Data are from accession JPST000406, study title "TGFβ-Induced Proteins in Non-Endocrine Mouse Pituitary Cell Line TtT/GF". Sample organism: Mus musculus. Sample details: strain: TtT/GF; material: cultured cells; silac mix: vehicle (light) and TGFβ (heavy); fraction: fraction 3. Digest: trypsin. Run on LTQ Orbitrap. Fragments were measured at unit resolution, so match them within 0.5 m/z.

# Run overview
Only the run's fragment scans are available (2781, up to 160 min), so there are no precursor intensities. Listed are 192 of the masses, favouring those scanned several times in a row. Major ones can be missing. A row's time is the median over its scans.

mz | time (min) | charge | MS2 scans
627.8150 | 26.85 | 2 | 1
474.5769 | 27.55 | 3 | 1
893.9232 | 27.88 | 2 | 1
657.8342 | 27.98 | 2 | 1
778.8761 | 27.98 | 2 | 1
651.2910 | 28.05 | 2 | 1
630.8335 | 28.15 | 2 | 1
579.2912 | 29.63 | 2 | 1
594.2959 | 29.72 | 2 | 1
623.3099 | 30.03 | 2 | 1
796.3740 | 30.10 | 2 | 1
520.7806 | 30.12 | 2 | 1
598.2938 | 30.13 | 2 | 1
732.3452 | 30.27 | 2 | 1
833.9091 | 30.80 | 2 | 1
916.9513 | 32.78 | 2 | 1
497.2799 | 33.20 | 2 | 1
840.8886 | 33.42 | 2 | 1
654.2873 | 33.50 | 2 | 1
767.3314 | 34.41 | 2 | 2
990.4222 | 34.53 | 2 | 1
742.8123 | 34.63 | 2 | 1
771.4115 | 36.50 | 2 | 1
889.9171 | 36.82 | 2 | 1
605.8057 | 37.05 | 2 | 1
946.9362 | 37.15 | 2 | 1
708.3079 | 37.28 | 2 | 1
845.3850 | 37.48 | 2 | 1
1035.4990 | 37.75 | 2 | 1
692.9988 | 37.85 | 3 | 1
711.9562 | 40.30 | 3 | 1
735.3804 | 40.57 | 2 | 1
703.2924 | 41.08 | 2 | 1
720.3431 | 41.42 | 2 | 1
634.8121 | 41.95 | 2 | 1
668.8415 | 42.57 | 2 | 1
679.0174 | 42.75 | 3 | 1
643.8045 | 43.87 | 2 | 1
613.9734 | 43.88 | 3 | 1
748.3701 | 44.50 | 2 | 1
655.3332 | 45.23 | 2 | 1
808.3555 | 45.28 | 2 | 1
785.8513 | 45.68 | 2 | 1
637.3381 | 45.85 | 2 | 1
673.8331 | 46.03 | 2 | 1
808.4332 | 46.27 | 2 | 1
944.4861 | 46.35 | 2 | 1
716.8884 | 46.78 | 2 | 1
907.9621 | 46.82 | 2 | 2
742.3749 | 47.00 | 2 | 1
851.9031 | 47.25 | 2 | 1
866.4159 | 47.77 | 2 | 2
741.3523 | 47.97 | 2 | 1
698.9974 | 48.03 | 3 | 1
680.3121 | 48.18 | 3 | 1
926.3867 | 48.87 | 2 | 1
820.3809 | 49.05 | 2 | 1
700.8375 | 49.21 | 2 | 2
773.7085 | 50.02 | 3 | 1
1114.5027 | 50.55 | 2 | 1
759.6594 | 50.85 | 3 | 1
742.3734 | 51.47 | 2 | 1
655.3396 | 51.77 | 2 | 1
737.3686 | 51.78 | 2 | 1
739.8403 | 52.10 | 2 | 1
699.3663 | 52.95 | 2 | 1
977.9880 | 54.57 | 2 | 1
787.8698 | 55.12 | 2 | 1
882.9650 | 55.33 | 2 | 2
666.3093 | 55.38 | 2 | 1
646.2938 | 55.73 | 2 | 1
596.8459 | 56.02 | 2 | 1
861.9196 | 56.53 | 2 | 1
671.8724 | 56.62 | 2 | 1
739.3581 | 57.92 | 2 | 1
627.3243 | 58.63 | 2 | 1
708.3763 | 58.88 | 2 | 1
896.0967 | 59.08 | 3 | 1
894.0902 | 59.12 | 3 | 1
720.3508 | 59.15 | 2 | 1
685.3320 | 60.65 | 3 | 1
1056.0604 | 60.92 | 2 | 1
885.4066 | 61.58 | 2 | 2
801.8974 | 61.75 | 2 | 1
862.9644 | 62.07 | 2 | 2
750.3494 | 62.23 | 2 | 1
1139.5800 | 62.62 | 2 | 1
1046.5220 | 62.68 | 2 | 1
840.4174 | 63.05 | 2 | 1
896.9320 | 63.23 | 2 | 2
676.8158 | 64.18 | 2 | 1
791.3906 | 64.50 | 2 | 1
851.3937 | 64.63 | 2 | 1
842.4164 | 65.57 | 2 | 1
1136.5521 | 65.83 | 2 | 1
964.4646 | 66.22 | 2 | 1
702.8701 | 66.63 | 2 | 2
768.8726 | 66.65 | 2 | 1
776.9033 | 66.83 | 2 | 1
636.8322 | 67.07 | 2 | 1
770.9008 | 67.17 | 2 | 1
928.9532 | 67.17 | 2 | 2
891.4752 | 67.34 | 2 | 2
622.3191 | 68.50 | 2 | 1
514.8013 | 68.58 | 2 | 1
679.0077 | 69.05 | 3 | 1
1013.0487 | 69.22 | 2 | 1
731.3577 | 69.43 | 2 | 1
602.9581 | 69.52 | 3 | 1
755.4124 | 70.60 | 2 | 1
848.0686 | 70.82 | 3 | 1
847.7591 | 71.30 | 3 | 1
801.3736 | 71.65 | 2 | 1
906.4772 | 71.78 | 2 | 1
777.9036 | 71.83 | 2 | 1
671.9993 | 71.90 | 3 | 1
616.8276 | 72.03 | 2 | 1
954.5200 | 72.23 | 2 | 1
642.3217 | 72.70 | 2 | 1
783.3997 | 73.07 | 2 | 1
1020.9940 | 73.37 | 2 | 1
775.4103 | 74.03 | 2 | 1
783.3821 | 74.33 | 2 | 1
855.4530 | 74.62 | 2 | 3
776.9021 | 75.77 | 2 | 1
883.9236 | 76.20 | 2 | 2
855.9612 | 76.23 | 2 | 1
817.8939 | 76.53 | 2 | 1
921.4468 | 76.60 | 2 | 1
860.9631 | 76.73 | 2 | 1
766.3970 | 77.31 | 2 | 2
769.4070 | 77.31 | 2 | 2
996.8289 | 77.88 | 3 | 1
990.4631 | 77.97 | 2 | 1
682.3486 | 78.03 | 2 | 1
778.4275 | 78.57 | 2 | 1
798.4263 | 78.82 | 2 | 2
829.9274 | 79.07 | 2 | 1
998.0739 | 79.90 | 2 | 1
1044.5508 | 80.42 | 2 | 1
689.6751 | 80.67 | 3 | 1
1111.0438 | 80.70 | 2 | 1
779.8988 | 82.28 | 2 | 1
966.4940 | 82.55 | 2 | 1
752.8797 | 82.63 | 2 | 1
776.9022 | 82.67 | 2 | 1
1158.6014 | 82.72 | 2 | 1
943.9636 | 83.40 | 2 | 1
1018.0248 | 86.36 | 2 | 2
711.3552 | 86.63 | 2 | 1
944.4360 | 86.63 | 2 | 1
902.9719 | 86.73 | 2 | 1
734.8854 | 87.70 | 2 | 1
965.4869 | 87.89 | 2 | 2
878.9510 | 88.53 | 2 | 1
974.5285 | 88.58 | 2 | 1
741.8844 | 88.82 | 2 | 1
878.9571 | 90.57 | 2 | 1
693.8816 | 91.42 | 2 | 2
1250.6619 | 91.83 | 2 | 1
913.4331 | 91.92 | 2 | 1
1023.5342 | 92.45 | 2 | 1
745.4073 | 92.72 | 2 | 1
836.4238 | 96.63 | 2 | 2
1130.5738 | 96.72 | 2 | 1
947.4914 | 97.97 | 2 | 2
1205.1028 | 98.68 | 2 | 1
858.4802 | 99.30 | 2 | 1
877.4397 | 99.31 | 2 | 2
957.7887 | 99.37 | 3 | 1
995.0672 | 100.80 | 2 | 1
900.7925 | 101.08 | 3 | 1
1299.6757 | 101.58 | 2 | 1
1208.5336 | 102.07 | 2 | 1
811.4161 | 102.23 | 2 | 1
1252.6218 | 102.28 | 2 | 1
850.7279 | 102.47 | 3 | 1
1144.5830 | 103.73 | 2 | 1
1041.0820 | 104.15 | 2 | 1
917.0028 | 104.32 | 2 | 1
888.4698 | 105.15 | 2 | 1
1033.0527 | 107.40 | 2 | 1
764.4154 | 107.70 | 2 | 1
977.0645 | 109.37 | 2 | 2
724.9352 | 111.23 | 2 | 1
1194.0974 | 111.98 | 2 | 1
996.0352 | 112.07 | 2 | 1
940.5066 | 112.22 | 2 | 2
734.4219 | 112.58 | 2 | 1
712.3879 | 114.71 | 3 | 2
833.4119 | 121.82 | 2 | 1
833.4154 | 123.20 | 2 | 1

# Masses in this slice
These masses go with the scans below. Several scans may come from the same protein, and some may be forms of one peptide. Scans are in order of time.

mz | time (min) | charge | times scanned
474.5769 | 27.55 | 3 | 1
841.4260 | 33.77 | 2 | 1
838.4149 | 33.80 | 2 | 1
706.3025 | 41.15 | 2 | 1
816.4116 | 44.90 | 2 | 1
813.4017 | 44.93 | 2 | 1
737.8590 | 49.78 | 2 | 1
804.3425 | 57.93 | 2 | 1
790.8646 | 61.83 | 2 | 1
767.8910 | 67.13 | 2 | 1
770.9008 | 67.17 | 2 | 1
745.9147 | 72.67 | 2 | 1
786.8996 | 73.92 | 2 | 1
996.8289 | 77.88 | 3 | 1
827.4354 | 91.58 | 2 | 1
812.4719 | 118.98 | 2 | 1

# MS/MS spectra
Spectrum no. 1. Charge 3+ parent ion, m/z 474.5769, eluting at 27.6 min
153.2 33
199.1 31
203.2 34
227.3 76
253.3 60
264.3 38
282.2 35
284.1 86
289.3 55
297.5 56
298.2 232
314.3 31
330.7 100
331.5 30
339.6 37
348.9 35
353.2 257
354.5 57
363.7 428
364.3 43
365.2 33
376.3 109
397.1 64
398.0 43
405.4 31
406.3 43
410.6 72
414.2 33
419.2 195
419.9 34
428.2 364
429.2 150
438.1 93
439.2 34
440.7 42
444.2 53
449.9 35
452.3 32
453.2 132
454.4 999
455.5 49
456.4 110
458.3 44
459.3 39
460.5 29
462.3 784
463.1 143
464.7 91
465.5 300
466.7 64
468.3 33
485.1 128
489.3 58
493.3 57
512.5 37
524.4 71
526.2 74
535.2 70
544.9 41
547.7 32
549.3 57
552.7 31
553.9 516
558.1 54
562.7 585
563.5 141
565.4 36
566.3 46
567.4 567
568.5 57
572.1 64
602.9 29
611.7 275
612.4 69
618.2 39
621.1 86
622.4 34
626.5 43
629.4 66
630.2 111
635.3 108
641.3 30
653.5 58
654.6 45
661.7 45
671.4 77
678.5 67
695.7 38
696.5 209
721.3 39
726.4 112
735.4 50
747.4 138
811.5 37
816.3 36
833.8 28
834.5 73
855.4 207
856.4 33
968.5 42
Sequence: YK(+6.02)PESDELTAEK(+6.02)
Probability: 0.99
Source protein: Protein disulfide-isomerase (P4hb, P09103)
Marked peaks: {"y4+": 454.4, "y10++": 562.7, "y5+": 567.4, "y10-H2O++": 553.9, "b6++": 363.7, "b7++": 428.2, "y3+": 353.2, "b2+": 298.2, "y6+": 696.5, "b7+": 855.4, "b7-H2O++": 419.2, "b8++": 485.1, "b6+": 726.4, "y11++": 630.2, "b11++": 635.3, "y5++": 284.1, "y11-H2O++": 621.1, "y5-H2O+": 549.3, "y5+ 13C": 568.5, "y4+ 13C": 455.5, "b8+": 968.5, "y7+": 811.5, "y2+": 282.2, "y1+": 153.2, "b7+ 13C": 856.4}

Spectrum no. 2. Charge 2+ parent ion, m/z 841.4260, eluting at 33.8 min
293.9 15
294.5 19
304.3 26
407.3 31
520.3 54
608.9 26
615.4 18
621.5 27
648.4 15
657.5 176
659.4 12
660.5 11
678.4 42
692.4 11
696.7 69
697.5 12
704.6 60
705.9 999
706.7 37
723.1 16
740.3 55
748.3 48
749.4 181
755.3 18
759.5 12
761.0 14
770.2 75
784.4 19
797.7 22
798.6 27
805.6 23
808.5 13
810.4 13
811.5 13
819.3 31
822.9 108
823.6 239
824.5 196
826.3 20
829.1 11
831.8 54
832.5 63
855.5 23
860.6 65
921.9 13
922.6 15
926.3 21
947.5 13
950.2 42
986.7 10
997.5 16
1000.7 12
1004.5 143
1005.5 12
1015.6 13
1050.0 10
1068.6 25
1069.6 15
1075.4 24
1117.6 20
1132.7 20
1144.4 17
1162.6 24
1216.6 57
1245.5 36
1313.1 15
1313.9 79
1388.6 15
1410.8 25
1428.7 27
Sequence: SPSPPPDGSPAATPEIR(+6.02)
Probability: 0.99
Source protein: Myc box-dependent-interacting protein 1 (Bin1, O08539)
Marked peaks: {"y14++": 705.9, "y15++": 749.4, "y13++": 657.5, "y10+": 1004.5, "y13+": 1313.9, "y8+": 860.6, "precursor-H2O++": 832.5, "y12+": 1216.6, "y4+": 520.3, "b7+": 678.4, "y5+": 621.5, "y12++": 608.9, "y14+": 1410.8, "b13+": 1162.6, "y10+ 13C": 1005.5, "y6+": 692.4}

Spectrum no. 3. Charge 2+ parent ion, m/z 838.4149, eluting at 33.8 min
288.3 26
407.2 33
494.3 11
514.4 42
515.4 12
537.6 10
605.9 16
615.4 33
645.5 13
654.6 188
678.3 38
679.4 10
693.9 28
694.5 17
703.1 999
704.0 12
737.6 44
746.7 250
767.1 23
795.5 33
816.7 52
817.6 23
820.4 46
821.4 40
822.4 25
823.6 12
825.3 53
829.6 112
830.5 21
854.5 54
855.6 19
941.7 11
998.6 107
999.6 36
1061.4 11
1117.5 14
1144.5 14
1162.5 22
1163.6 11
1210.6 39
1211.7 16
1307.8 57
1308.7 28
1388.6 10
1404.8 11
Against scan 2, the neutral mass is about 6.02 Da lighter. Shared peaks include scan 2's b7+ and b13+. Moved by the same mass: scan 2's y4+ to 514.4, y5+ to 615.4, y8+ to 854.5, y10+ to 998.6, y12+ to 1210.6.
Sequence: SPSPPPDGSPAATPEIR
Probability: 0.99
Source protein: Myc box-dependent-interacting protein 1 (Bin1, O08539)
Marked peaks: {"y14++": 703.1, "y15++": 746.7, "y13++": 654.6, "precursor-H2O++": 829.6, "y10+": 998.6, "y13+": 1307.8, "y8+": 854.5, "y15-H2O++": 737.6, "y4+": 514.4, "y12+": 1210.6, "b7+": 678.3, "y10+ 13C": 999.6, "y5+": 615.4, "y14-H2O++": 693.9, "y13+ 13C": 1308.7, "y2+": 288.3, "b9+": 822.4, "b13+": 1162.5, "y8+ 13C": 855.6, "y12+ 13C": 1211.7, "y4+ 13C": 515.4, "b13+ 13C": 1163.6, "b7+ 13C": 679.4}

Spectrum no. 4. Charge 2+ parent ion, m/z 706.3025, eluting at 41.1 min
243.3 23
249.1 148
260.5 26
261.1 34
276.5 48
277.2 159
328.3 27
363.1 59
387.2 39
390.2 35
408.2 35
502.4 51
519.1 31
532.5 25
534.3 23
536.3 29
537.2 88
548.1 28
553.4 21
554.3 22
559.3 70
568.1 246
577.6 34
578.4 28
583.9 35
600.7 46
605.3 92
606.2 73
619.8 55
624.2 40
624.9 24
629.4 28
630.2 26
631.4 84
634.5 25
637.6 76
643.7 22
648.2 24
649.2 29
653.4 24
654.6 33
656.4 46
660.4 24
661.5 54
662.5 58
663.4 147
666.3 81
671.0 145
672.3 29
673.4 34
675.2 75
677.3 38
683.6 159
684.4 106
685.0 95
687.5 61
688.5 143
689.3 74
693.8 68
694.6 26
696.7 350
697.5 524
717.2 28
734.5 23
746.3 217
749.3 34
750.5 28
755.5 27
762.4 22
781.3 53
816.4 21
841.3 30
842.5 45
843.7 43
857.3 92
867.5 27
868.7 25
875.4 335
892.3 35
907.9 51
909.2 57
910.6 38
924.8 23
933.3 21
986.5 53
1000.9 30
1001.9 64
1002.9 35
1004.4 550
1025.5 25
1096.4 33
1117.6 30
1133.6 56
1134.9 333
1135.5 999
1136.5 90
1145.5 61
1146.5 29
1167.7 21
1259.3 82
Sequence: YLMEEDEDAYK(+6.02)
Probability: 0.99
Source protein: Large ribosomal subunit protein uL18 (Rpl5, P47962)
Marked peaks: {"y9+": 1135.5, "y8+": 1004.4, "precursor-H2O++": 697.5, "y7+": 875.4, "y9++": 568.1, "y6+": 746.3, "b2+": 277.2, "a2+": 249.1, "y7-H2O+": 857.3, "y9+ 13C": 1136.5, "b4+": 537.2, "y5+": 631.4, "b10+": 1259.3, "b5+": 666.3, "y8-H2O+": 986.5, "b6+": 781.3, "y4+": 502.4, "y3+": 387.2, "b7-H2O+": 892.3, "b3-H2O+": 390.2, "b3+": 408.2, "b9+": 1096.4, "b8+": 1025.5, "b5-H2O+": 648.2}

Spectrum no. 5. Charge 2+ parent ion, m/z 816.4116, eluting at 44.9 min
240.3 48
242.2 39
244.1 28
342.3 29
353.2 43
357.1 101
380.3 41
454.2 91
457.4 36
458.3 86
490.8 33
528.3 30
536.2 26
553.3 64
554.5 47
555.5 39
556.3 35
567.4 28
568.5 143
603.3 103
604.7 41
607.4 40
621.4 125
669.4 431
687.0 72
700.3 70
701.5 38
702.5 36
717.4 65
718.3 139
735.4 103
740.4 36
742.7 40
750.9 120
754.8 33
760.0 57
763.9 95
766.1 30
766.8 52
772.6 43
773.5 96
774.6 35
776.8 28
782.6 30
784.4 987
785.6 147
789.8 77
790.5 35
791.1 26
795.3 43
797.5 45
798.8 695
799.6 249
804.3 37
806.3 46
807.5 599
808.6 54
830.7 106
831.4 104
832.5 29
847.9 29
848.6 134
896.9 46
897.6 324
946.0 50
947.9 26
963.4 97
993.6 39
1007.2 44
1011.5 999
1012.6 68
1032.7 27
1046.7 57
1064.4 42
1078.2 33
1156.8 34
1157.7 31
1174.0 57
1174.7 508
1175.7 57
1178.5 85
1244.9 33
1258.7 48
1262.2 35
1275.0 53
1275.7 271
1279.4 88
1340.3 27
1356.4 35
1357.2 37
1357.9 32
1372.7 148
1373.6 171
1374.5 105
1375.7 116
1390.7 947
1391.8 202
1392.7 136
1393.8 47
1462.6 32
Sequence: LQDTYNLDTNTISK(+6.02)
Probability: 0.99
Source protein: Prolyl 4-hydroxylase subunit alpha-1 (P4ha1, Q60715)
Marked peaks: {"y9+": 1011.5, "y7+": 784.4, "y12+": 1390.7, "precursor-H2O++": 807.5, "y10+": 1174.7, "y6+": 669.4, "y8+": 897.6, "y11+": 1275.7, "y12+ 13C": 1391.8, "y12-NH3+": 1373.6, "y12-H2O+": 1372.7, "y7+ 13C": 785.6, "y5+": 568.5, "b6-NH3+": 718.3, "b7+": 848.6, "b5+": 621.4, "y13-H2O++": 750.9, "b12-NH3+": 1375.7, "y12-NH3+ 13C": 1374.5, "b5-H2O+": 603.3, "b6+": 735.4, "b3+": 357.1, "b8+": 963.4, "y4+": 454.2, "b4+": 458.3, "b10+": 1178.5, "y9+ 13C": 1012.6, "b6-H2O+": 717.4, "y10+ 13C": 1175.7, "y11-NH3+": 1258.7, "y2+": 240.3, "y3+": 353.2, "b9+": 1064.4, "y9-H2O+": 993.6, "b2+": 242.2}

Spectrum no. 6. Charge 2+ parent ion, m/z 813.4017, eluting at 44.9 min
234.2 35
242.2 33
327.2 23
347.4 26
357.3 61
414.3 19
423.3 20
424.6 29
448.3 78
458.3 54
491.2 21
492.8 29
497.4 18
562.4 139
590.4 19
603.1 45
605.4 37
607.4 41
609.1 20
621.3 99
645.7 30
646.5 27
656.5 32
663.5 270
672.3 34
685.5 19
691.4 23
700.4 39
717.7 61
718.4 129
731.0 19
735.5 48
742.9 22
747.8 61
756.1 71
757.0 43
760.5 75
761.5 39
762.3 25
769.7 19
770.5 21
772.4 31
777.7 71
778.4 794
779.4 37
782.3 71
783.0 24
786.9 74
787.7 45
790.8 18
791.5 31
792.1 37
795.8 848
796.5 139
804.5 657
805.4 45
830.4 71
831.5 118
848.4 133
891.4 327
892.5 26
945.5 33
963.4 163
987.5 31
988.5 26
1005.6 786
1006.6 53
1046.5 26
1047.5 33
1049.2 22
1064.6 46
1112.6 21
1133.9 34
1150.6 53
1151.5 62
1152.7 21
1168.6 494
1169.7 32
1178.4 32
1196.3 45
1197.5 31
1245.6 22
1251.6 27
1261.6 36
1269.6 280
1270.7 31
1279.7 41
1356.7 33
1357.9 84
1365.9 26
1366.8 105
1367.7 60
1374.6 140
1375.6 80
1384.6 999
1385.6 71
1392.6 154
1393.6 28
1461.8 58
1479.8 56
Compared with scan 5, the neutral mass is about 6.02 Da lighter. Recurring here: scan 5's b2+, b3+, b4+, b5+, b7+, b8+ and b9+. Shifted by that mass: scan 5's y2+ to 234.2, y4+ to 448.3, y5+ to 562.4, y6+ to 663.5, y7+ to 778.4.
Sequence: LQDTYNLDTNTISK
Probability: 0.99
Source protein: Prolyl 4-hydroxylase subunit alpha-1 (P4ha1, Q60715)
Marked peaks: {"y12+": 1384.6, "y7+": 778.4, "y9+": 1005.6, "precursor-H2O++": 804.5, "y10+": 1168.6, "y8+": 891.4, "y11+": 1269.6, "y6+": 663.5, "b8+": 963.4, "b12+": 1392.6, "b12-H2O+": 1374.6, "y5+": 562.4, "b7+": 848.4, "b6-NH3+": 718.4, "b7-NH3+": 831.5, "b5+": 621.3, "y4+": 448.3, "y12+ 13C": 1385.6, "b7-H2O+": 830.4, "b3+": 357.3, "b13+": 1479.8, "b4+": 458.3, "y9+ 13C": 1006.6, "b9+": 1064.6, "b11+": 1279.7, "y7+ 13C": 779.4, "b11-H2O+": 1261.6, "y2+": 234.2, "b2+": 242.2, "b9-NH3+": 1047.5, "y10+ 13C": 1169.7, "y9-H2O+": 987.5, "y11+ 13C": 1270.7, "b12+ 13C": 1393.6, "y8+ 13C": 892.5, "b9-H2O+": 1046.5}

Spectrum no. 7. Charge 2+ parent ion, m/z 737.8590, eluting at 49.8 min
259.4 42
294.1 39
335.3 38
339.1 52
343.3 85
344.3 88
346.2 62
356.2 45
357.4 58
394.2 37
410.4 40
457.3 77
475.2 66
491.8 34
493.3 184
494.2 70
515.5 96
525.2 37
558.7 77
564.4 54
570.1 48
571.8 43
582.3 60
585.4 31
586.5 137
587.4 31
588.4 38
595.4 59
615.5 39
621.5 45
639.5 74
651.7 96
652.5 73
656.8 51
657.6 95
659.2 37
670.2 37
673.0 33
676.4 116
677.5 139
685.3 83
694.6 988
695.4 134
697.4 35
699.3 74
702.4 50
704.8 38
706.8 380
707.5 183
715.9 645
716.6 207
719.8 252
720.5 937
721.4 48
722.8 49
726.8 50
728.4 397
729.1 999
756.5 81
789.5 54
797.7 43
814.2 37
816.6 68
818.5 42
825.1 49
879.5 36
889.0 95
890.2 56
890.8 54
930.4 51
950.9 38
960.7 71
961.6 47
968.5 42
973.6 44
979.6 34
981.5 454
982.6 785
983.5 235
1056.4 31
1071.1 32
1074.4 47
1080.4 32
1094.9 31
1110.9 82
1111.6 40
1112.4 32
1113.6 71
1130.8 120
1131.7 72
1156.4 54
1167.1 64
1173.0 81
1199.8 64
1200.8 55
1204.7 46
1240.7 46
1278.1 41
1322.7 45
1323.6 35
Sequence: FSEEPEVAANFTK(+6.02)
Probability: 0.99
Source protein: Nucleolar protein 56 (Nop56, Q9D6Z1)
Marked peaks: {"precursor-H2O++": 729.1, "y9+": 982.6, "y9+ 13C": 983.5, "b4+": 493.3, "y5+": 586.5, "y4+": 515.5, "y6+": 657.6, "y7+": 756.5, "y6-H2O+": 639.5, "b9+": 960.7, "b4+ 13C": 494.2, "b4-H2O+": 475.2, "b3-H2O+": 346.2, "b9+ 13C": 961.6, "b11-NH3+": 1204.7, "y11+": 1240.7, "b12+": 1322.7, "b7+": 818.5, "y10+": 1111.6, "b12+ 13C": 1323.6, "y5+ 13C": 587.4}

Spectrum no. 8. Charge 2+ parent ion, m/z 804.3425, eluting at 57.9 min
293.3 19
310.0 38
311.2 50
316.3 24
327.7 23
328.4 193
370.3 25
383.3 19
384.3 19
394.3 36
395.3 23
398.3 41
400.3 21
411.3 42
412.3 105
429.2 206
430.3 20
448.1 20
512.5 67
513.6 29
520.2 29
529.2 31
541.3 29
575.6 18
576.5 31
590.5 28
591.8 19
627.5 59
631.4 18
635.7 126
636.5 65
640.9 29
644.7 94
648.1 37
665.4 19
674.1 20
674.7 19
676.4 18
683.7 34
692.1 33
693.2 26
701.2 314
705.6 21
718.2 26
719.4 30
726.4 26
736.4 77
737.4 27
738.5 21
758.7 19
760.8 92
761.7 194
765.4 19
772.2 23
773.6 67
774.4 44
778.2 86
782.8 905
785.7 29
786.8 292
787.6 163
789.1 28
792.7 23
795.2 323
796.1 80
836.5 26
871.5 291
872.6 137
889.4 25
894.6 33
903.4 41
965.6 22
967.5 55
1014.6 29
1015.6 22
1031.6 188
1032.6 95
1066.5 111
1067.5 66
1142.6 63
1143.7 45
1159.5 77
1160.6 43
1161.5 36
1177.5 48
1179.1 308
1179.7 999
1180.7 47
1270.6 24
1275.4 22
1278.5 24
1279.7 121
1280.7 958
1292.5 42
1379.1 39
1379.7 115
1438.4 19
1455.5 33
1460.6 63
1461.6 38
Sequence: NNVTPDMMEEMYK(+6.02)
Probability: 0.99
Source protein: Large ribosomal subunit protein uL18 (Rpl5, P47962)
Marked peaks: {"y9+": 1179.7, "y10+": 1280.7, "precursor-H2O++": 795.2, "b4+": 429.2, "b3+": 328.4, "y11+": 1379.7, "b4-NH3+": 412.3, "y7+": 967.5, "b3-NH3+": 311.2, "y9+ 13C": 1180.7, "b11+": 1292.5, "b4-H2O+": 411.3, "b8+": 903.4, "y4+": 576.5, "b9-H2O+": 1014.6, "y6+": 836.5, "y2+": 316.3, "y5+": 705.6}

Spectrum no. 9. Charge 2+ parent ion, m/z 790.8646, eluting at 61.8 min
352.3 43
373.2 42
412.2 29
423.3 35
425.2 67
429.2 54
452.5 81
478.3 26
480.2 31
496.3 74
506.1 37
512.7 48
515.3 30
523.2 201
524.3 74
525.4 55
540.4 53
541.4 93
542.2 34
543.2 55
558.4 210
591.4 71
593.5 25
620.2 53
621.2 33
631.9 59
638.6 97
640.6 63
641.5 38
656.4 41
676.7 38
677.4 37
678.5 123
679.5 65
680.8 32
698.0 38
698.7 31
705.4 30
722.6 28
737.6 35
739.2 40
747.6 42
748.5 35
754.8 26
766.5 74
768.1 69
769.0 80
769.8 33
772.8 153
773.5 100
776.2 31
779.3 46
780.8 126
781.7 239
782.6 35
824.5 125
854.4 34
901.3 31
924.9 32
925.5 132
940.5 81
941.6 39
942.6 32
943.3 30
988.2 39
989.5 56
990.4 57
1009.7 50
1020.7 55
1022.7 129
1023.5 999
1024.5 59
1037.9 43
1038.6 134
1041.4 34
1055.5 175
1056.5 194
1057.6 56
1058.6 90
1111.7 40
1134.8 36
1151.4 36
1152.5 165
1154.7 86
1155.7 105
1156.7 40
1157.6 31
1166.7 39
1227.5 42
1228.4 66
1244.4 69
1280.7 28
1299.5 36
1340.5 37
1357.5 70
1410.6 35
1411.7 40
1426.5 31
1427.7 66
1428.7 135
Sequence: ANDQEPC(+57.02)GWWLAK(+6.02)
Probability: 0.99
Source protein: RNA-binding protein FXR1 (Fxr1, Q61584)
Marked peaks: {"y8+": 1023.5, "precursor-H2O++": 781.7, "b5+": 558.4, "y4+": 523.2, "y9+": 1152.5, "b12+": 1428.7, "b5-NH3+": 541.4, "b9+": 1058.6, "y4+ 13C": 524.3, "y6+": 766.5, "b11+": 1357.5, "y8+ 13C": 1024.5, "b4+": 429.2, "b5-H2O+": 540.4, "b10-NH3+": 1227.5, "b11-NH3+": 1340.5, "b12-H2O+": 1410.6, "b5-NH3+ 13C": 542.2, "b8-H2O+": 854.4, "b9-NH3+": 1041.4, "b4-NH3+": 412.2, "y10+": 1280.7}

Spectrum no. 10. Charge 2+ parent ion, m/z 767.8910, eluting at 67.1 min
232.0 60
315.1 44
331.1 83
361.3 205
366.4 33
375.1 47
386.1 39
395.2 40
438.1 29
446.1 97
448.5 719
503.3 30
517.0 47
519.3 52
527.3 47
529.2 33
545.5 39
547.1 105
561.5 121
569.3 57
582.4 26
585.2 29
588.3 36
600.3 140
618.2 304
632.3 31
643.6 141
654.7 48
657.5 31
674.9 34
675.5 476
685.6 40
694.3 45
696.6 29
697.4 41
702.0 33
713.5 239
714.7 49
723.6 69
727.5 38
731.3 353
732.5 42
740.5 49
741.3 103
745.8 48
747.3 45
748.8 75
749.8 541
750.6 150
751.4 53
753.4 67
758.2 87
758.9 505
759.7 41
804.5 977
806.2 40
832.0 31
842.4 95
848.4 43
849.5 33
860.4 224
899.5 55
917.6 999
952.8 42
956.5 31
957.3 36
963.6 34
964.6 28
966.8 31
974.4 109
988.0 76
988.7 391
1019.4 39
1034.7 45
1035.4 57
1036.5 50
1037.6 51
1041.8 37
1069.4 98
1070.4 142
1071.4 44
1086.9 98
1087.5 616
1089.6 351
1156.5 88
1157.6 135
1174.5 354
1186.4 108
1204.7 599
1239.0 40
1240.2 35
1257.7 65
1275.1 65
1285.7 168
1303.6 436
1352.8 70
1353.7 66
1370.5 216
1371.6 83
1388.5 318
Sequence: AC(+57.02)VDTALENLSTLK
Probability: 0.99
Source protein: Fatty acid synthase (Fasn, P19096)
Marked peaks: {"y8+": 917.6, "y7+": 804.5, "y4+": 448.5, "b10+": 1087.5, "y11+": 1204.7, "precursor-H2O++": 758.9, "y6+": 675.5, "y12+": 1303.6, "y9+": 988.7, "b11+": 1174.5, "b7+": 731.3, "y10+": 1089.6, "b13+": 1388.5, "b6+": 618.2, "b7-H2O+": 713.5, "b8+": 860.4, "b13-H2O+": 1370.5, "y3+": 361.3, "y12-H2O+": 1285.7, "b10-NH3+": 1070.4, "y12-H2O++": 643.6, "b6-H2O+": 600.3, "b11-NH3+": 1157.6, "y5+": 561.5, "b9+": 974.4, "b5+": 547.1, "b10-H2O+": 1069.4, "b4+": 446.1, "b8-H2O+": 842.4, "b11-H2O+": 1156.5, "b3+": 331.1, "b13-H2O+ 13C": 1371.6, "b12-H2O+": 1257.7, "b2+": 232.0, "y8-H2O+": 899.5, "a5+": 519.3, "b10-NH3+ 13C": 1071.4, "b5-H2O+": 529.2, "y6-H2O+": 657.5, "b9-H2O+": 956.5}

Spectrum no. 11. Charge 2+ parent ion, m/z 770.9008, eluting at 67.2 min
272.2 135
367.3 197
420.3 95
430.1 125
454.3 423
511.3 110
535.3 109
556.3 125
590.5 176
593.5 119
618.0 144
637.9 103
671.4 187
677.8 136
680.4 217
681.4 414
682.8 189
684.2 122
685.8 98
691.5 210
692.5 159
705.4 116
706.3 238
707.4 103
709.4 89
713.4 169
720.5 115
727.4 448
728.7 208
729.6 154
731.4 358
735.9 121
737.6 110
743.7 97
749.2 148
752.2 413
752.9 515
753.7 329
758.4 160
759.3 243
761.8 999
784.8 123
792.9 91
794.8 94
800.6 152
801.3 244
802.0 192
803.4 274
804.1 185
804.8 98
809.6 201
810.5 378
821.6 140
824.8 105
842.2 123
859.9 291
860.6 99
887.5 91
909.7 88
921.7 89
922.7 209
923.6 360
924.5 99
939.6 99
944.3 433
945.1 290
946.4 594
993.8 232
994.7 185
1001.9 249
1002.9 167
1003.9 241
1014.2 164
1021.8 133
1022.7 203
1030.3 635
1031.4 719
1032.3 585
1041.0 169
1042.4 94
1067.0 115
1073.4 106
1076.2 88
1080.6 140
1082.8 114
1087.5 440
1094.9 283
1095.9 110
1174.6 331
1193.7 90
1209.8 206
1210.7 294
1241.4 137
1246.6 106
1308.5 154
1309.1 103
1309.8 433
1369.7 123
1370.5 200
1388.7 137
Against scan 10, this peptide measures about 6.02 Da heavier. Recurring here: that scan's b7+, b10+, b11+ and b13+. Moved by the same mass: that scan's y3+ to 367.3, y4+ to 454.3, y6+ to 681.4, y7+ to 810.5, y8+ to 923.6.
Sequence: AC(+57.02)VDTALENLSTLK(+6.02)
Probability: 0.99
Source protein: Fatty acid synthase (Fasn, P19096)
Marked peaks: {"precursor-H2O++": 761.8, "b10+": 1087.5, "y12+": 1309.8, "y4+": 454.3, "y6+": 681.4, "y7+": 810.5, "y8+": 923.6, "b7+": 731.4, "b11+": 1174.6, "y11+": 1210.7, "y3+": 367.3, "b7-H2O+": 713.4, "b13+": 1388.7, "y8+ 13C": 924.5, "y11-NH3+": 1193.7}

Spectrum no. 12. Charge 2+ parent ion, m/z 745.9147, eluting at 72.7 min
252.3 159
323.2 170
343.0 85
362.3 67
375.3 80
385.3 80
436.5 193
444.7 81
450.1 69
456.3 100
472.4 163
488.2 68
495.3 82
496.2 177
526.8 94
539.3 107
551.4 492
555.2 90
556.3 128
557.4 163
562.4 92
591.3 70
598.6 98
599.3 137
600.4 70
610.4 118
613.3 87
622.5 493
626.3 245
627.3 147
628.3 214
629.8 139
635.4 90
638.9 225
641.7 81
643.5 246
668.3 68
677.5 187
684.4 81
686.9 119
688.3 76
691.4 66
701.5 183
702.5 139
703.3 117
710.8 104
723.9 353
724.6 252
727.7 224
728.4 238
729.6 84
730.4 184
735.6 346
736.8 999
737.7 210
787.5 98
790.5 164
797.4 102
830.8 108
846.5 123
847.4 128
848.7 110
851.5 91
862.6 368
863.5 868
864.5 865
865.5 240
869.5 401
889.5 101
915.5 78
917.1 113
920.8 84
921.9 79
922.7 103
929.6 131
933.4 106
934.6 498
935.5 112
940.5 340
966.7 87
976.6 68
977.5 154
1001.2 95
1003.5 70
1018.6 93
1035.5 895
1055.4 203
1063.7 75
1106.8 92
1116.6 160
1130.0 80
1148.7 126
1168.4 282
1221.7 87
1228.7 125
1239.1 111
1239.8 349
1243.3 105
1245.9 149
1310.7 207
Sequence: VDQLTAQLADLAAR(+6.02)
Probability: 0.99
Source protein: Vinculin (Vcl, Q64727)
Marked peaks: {"precursor-H2O++": 736.8, "y10+": 1035.5, "y8+": 863.5, "y9+": 934.6, "y6+": 622.5, "y5+": 551.4, "b8+": 869.5, "b12+": 1239.8, "y7+": 735.6, "b9+": 940.5, "y12++": 638.9, "b6+": 628.3, "b13+": 1310.7, "b10+": 1055.4, "y4+": 436.5, "y3+": 323.2, "b5+": 557.4, "y2+": 252.3, "y11+": 1148.7, "y8-NH3+": 846.5, "b6-H2O+": 610.4, "y9+ 13C": 935.5, "b5-H2O+": 539.3, "b4+": 456.3, "b8-H2O+": 851.5, "b12-H2O+": 1221.7, "b3+": 343.0}

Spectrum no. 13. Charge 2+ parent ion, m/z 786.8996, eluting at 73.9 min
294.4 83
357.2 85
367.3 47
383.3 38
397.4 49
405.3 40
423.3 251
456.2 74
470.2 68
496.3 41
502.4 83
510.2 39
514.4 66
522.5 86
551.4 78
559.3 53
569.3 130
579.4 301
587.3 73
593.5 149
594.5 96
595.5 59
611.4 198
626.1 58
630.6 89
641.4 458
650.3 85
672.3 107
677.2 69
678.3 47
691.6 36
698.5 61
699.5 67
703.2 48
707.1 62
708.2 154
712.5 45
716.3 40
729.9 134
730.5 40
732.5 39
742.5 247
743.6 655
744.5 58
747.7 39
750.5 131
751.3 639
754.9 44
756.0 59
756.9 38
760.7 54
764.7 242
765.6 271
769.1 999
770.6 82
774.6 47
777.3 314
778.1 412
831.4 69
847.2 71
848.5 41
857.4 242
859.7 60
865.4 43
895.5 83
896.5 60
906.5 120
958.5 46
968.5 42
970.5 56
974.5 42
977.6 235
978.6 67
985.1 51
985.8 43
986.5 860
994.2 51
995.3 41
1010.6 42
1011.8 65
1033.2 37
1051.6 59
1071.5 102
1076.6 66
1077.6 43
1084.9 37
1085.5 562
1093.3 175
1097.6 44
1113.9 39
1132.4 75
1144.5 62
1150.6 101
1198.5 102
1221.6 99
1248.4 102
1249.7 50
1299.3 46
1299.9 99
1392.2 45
Sequence: WSTLVEDYGVELR(+6.02)
Probability: 0.99
Source protein: 26S proteasome non-ATPase regulatory subunit 12 (Psmd12, Q9D8W5)
Marked peaks: {"y8+": 986.5, "y9+": 1085.5, "y11-H2O++": 641.4, "precursor-H2O++": 778.1, "y5+": 579.4, "y3+": 423.3, "y6+": 742.5, "y7+": 857.4, "b5-H2O+": 569.3, "y10+": 1198.5, "b10+": 1150.6, "y4+": 522.5, "y11++": 650.3, "b3-H2O+": 357.2, "b5+": 587.3, "b7+": 831.4, "b4-H2O+": 470.2, "a5+": 559.3, "y8-H2O+": 968.5, "b6+": 716.3, "y3-H2O+": 405.3}

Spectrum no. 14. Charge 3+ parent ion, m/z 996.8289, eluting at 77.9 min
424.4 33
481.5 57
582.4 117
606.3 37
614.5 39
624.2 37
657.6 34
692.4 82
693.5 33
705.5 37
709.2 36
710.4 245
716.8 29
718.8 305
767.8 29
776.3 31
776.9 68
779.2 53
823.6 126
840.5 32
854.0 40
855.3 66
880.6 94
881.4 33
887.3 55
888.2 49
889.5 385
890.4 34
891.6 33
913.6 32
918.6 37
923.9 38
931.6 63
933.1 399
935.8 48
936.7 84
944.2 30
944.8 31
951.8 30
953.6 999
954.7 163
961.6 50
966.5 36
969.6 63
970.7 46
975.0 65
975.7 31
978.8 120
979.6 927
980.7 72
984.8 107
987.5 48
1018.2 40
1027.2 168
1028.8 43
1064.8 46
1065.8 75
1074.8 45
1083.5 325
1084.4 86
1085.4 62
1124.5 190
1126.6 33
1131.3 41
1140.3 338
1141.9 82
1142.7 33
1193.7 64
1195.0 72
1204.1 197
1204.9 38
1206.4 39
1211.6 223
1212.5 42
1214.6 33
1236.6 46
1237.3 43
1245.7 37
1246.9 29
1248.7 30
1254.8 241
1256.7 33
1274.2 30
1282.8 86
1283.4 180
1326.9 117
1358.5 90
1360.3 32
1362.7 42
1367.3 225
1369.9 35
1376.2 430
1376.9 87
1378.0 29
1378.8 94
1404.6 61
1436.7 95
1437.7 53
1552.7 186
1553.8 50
Sequence: GLTMLDHEQVSPEDPGAQFLIQTGSVGR(+6.02)
Probability: 0.99
Source protein: SUMO-activating enzyme subunit 1 (Sae1, Q9R1T2)
Marked peaks: {"b18++": 953.6, "b26++": 1376.2, "y18++": 933.1, "y17++ or b17++": 889.5, "b21++": 1140.3, "y10+ or b20++": 1083.5, "y14++": 718.8, "y7+": 710.4, "b23++": 1254.8, "b26-H2O++": 1367.3, "y11+ or b11+": 1211.6, "b22++": 1204.1, "b10+": 1124.5, "b14+": 1552.7, "b24++": 1283.4, "b19++": 1027.2, "y8+": 823.6, "b25++": 1326.9, "y6+": 582.4, "y14+": 1436.7, "b17-H2O++ or y17-H2O++": 880.6, "y12+": 1282.8, "y9+": 936.7, "y7-H2O+": 692.4, "b14+ 13C": 1553.8, "b16++": 854.0, "y7-H2O+ 13C": 693.5}

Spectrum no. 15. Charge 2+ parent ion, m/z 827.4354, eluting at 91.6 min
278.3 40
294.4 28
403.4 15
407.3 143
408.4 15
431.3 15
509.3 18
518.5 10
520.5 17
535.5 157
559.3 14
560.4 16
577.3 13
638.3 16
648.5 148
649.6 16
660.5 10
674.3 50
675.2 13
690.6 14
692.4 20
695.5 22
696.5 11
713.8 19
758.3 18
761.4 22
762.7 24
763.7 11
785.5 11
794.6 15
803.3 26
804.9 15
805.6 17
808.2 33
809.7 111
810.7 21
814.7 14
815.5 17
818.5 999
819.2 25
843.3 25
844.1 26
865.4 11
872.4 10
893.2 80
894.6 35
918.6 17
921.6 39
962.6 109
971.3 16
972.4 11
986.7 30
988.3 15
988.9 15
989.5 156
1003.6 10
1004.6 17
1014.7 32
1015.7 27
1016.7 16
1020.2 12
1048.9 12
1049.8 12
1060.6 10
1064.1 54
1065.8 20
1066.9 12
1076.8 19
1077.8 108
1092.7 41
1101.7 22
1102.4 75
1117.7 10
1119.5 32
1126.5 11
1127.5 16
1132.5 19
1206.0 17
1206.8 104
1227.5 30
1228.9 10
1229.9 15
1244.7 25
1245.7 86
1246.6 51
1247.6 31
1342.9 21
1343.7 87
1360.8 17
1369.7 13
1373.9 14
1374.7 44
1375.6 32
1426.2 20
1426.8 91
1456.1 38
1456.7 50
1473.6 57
Sequence: QVGYEDQWLQLLR(+6.02)
Probability: 0.99
Source protein: Multifunctional procollagen lysine hydroxylase and glycosyltransferase LH3 (Plod3, Q9R0E1)
Marked peaks: {"precursor-H2O++": 818.5, "y4+": 535.5, "b8-NH3+": 989.5, "y5+": 648.5, "y3+": 407.3, "y7+": 962.6, "y8+": 1077.8, "y9+": 1206.8, "y11+": 1426.8, "b11-NH3+": 1343.7, "b9-NH3+": 1102.4, "b12-NH3+": 1456.7, "b6-H2O+": 674.3, "b9+": 1119.5, "y2+": 294.4, "b7-NH3+": 803.3, "b9-H2O+": 1101.7, "b11-H2O+": 1342.9, "b6+": 692.4, "y5+ 13C": 649.6, "y3+ 13C": 408.4, "b6-H2O+ 13C": 675.2}

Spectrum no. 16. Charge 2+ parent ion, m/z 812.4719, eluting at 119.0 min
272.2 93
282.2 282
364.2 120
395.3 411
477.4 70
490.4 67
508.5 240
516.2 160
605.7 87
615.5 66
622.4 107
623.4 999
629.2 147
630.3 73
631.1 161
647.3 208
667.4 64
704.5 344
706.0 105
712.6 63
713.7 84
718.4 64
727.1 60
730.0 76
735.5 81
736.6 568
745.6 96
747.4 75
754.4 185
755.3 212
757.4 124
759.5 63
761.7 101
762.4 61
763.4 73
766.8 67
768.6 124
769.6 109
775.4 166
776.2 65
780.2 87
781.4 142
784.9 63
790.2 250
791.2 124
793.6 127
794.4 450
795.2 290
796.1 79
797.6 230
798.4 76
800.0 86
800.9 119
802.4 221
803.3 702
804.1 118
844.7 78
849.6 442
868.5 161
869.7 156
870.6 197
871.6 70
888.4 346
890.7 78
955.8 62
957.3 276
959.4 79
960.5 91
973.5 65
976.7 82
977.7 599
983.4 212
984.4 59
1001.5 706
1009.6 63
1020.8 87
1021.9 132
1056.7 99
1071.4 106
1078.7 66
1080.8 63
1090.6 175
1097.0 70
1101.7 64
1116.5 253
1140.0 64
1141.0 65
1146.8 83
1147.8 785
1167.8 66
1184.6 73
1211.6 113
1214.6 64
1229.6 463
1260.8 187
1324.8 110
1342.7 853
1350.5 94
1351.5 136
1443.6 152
Sequence: unidentified

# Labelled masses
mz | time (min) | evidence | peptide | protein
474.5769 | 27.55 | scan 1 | YK(+6.02)PESDELTAEK(+6.02) | P4hb
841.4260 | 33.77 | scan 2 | SPSPPPDGSPAATPEIR(+6.02) | Bin1
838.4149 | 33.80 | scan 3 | SPSPPPDGSPAATPEIR | Bin1
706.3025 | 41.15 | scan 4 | YLMEEDEDAYK(+6.02) | Rpl5
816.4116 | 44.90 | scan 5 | LQDTYNLDTNTISK(+6.02) | P4ha1
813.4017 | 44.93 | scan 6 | LQDTYNLDTNTISK | P4ha1
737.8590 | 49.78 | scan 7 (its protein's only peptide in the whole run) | FSEEPEVAANFTK(+6.02) | Nop56 (rests on one peptide)
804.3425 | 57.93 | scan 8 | NNVTPDMMEEMYK(+6.02) | Rpl5
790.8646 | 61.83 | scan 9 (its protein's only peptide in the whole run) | ANDQEPC(+57.02)GWWLAK(+6.02) | Fxr1 (rests on one peptide)
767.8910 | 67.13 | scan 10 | AC(+57.02)VDTALENLSTLK | Fasn
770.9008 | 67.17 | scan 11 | AC(+57.02)VDTALENLSTLK(+6.02) | Fasn
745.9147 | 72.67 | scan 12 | VDQLTAQLADLAAR(+6.02) | Vcl
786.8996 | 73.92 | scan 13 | WSTLVEDYGVELR(+6.02) | Psmd12
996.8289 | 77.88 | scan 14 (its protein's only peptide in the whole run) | GLTMLDHEQVSPEDPGAQFLIQTGSVGR(+6.02) | Sae1 (rests on one peptide)
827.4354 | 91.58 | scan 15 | QVGYEDQWLQLLR(+6.02) | Plod3
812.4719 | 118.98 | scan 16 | unlabelled | -

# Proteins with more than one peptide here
- Scans 4 and 8: 2 peptides of Large ribosomal subunit protein uL18 (Rpl5, P47962). These scans cover residues 210-220 and 229-241 of its 297 residues.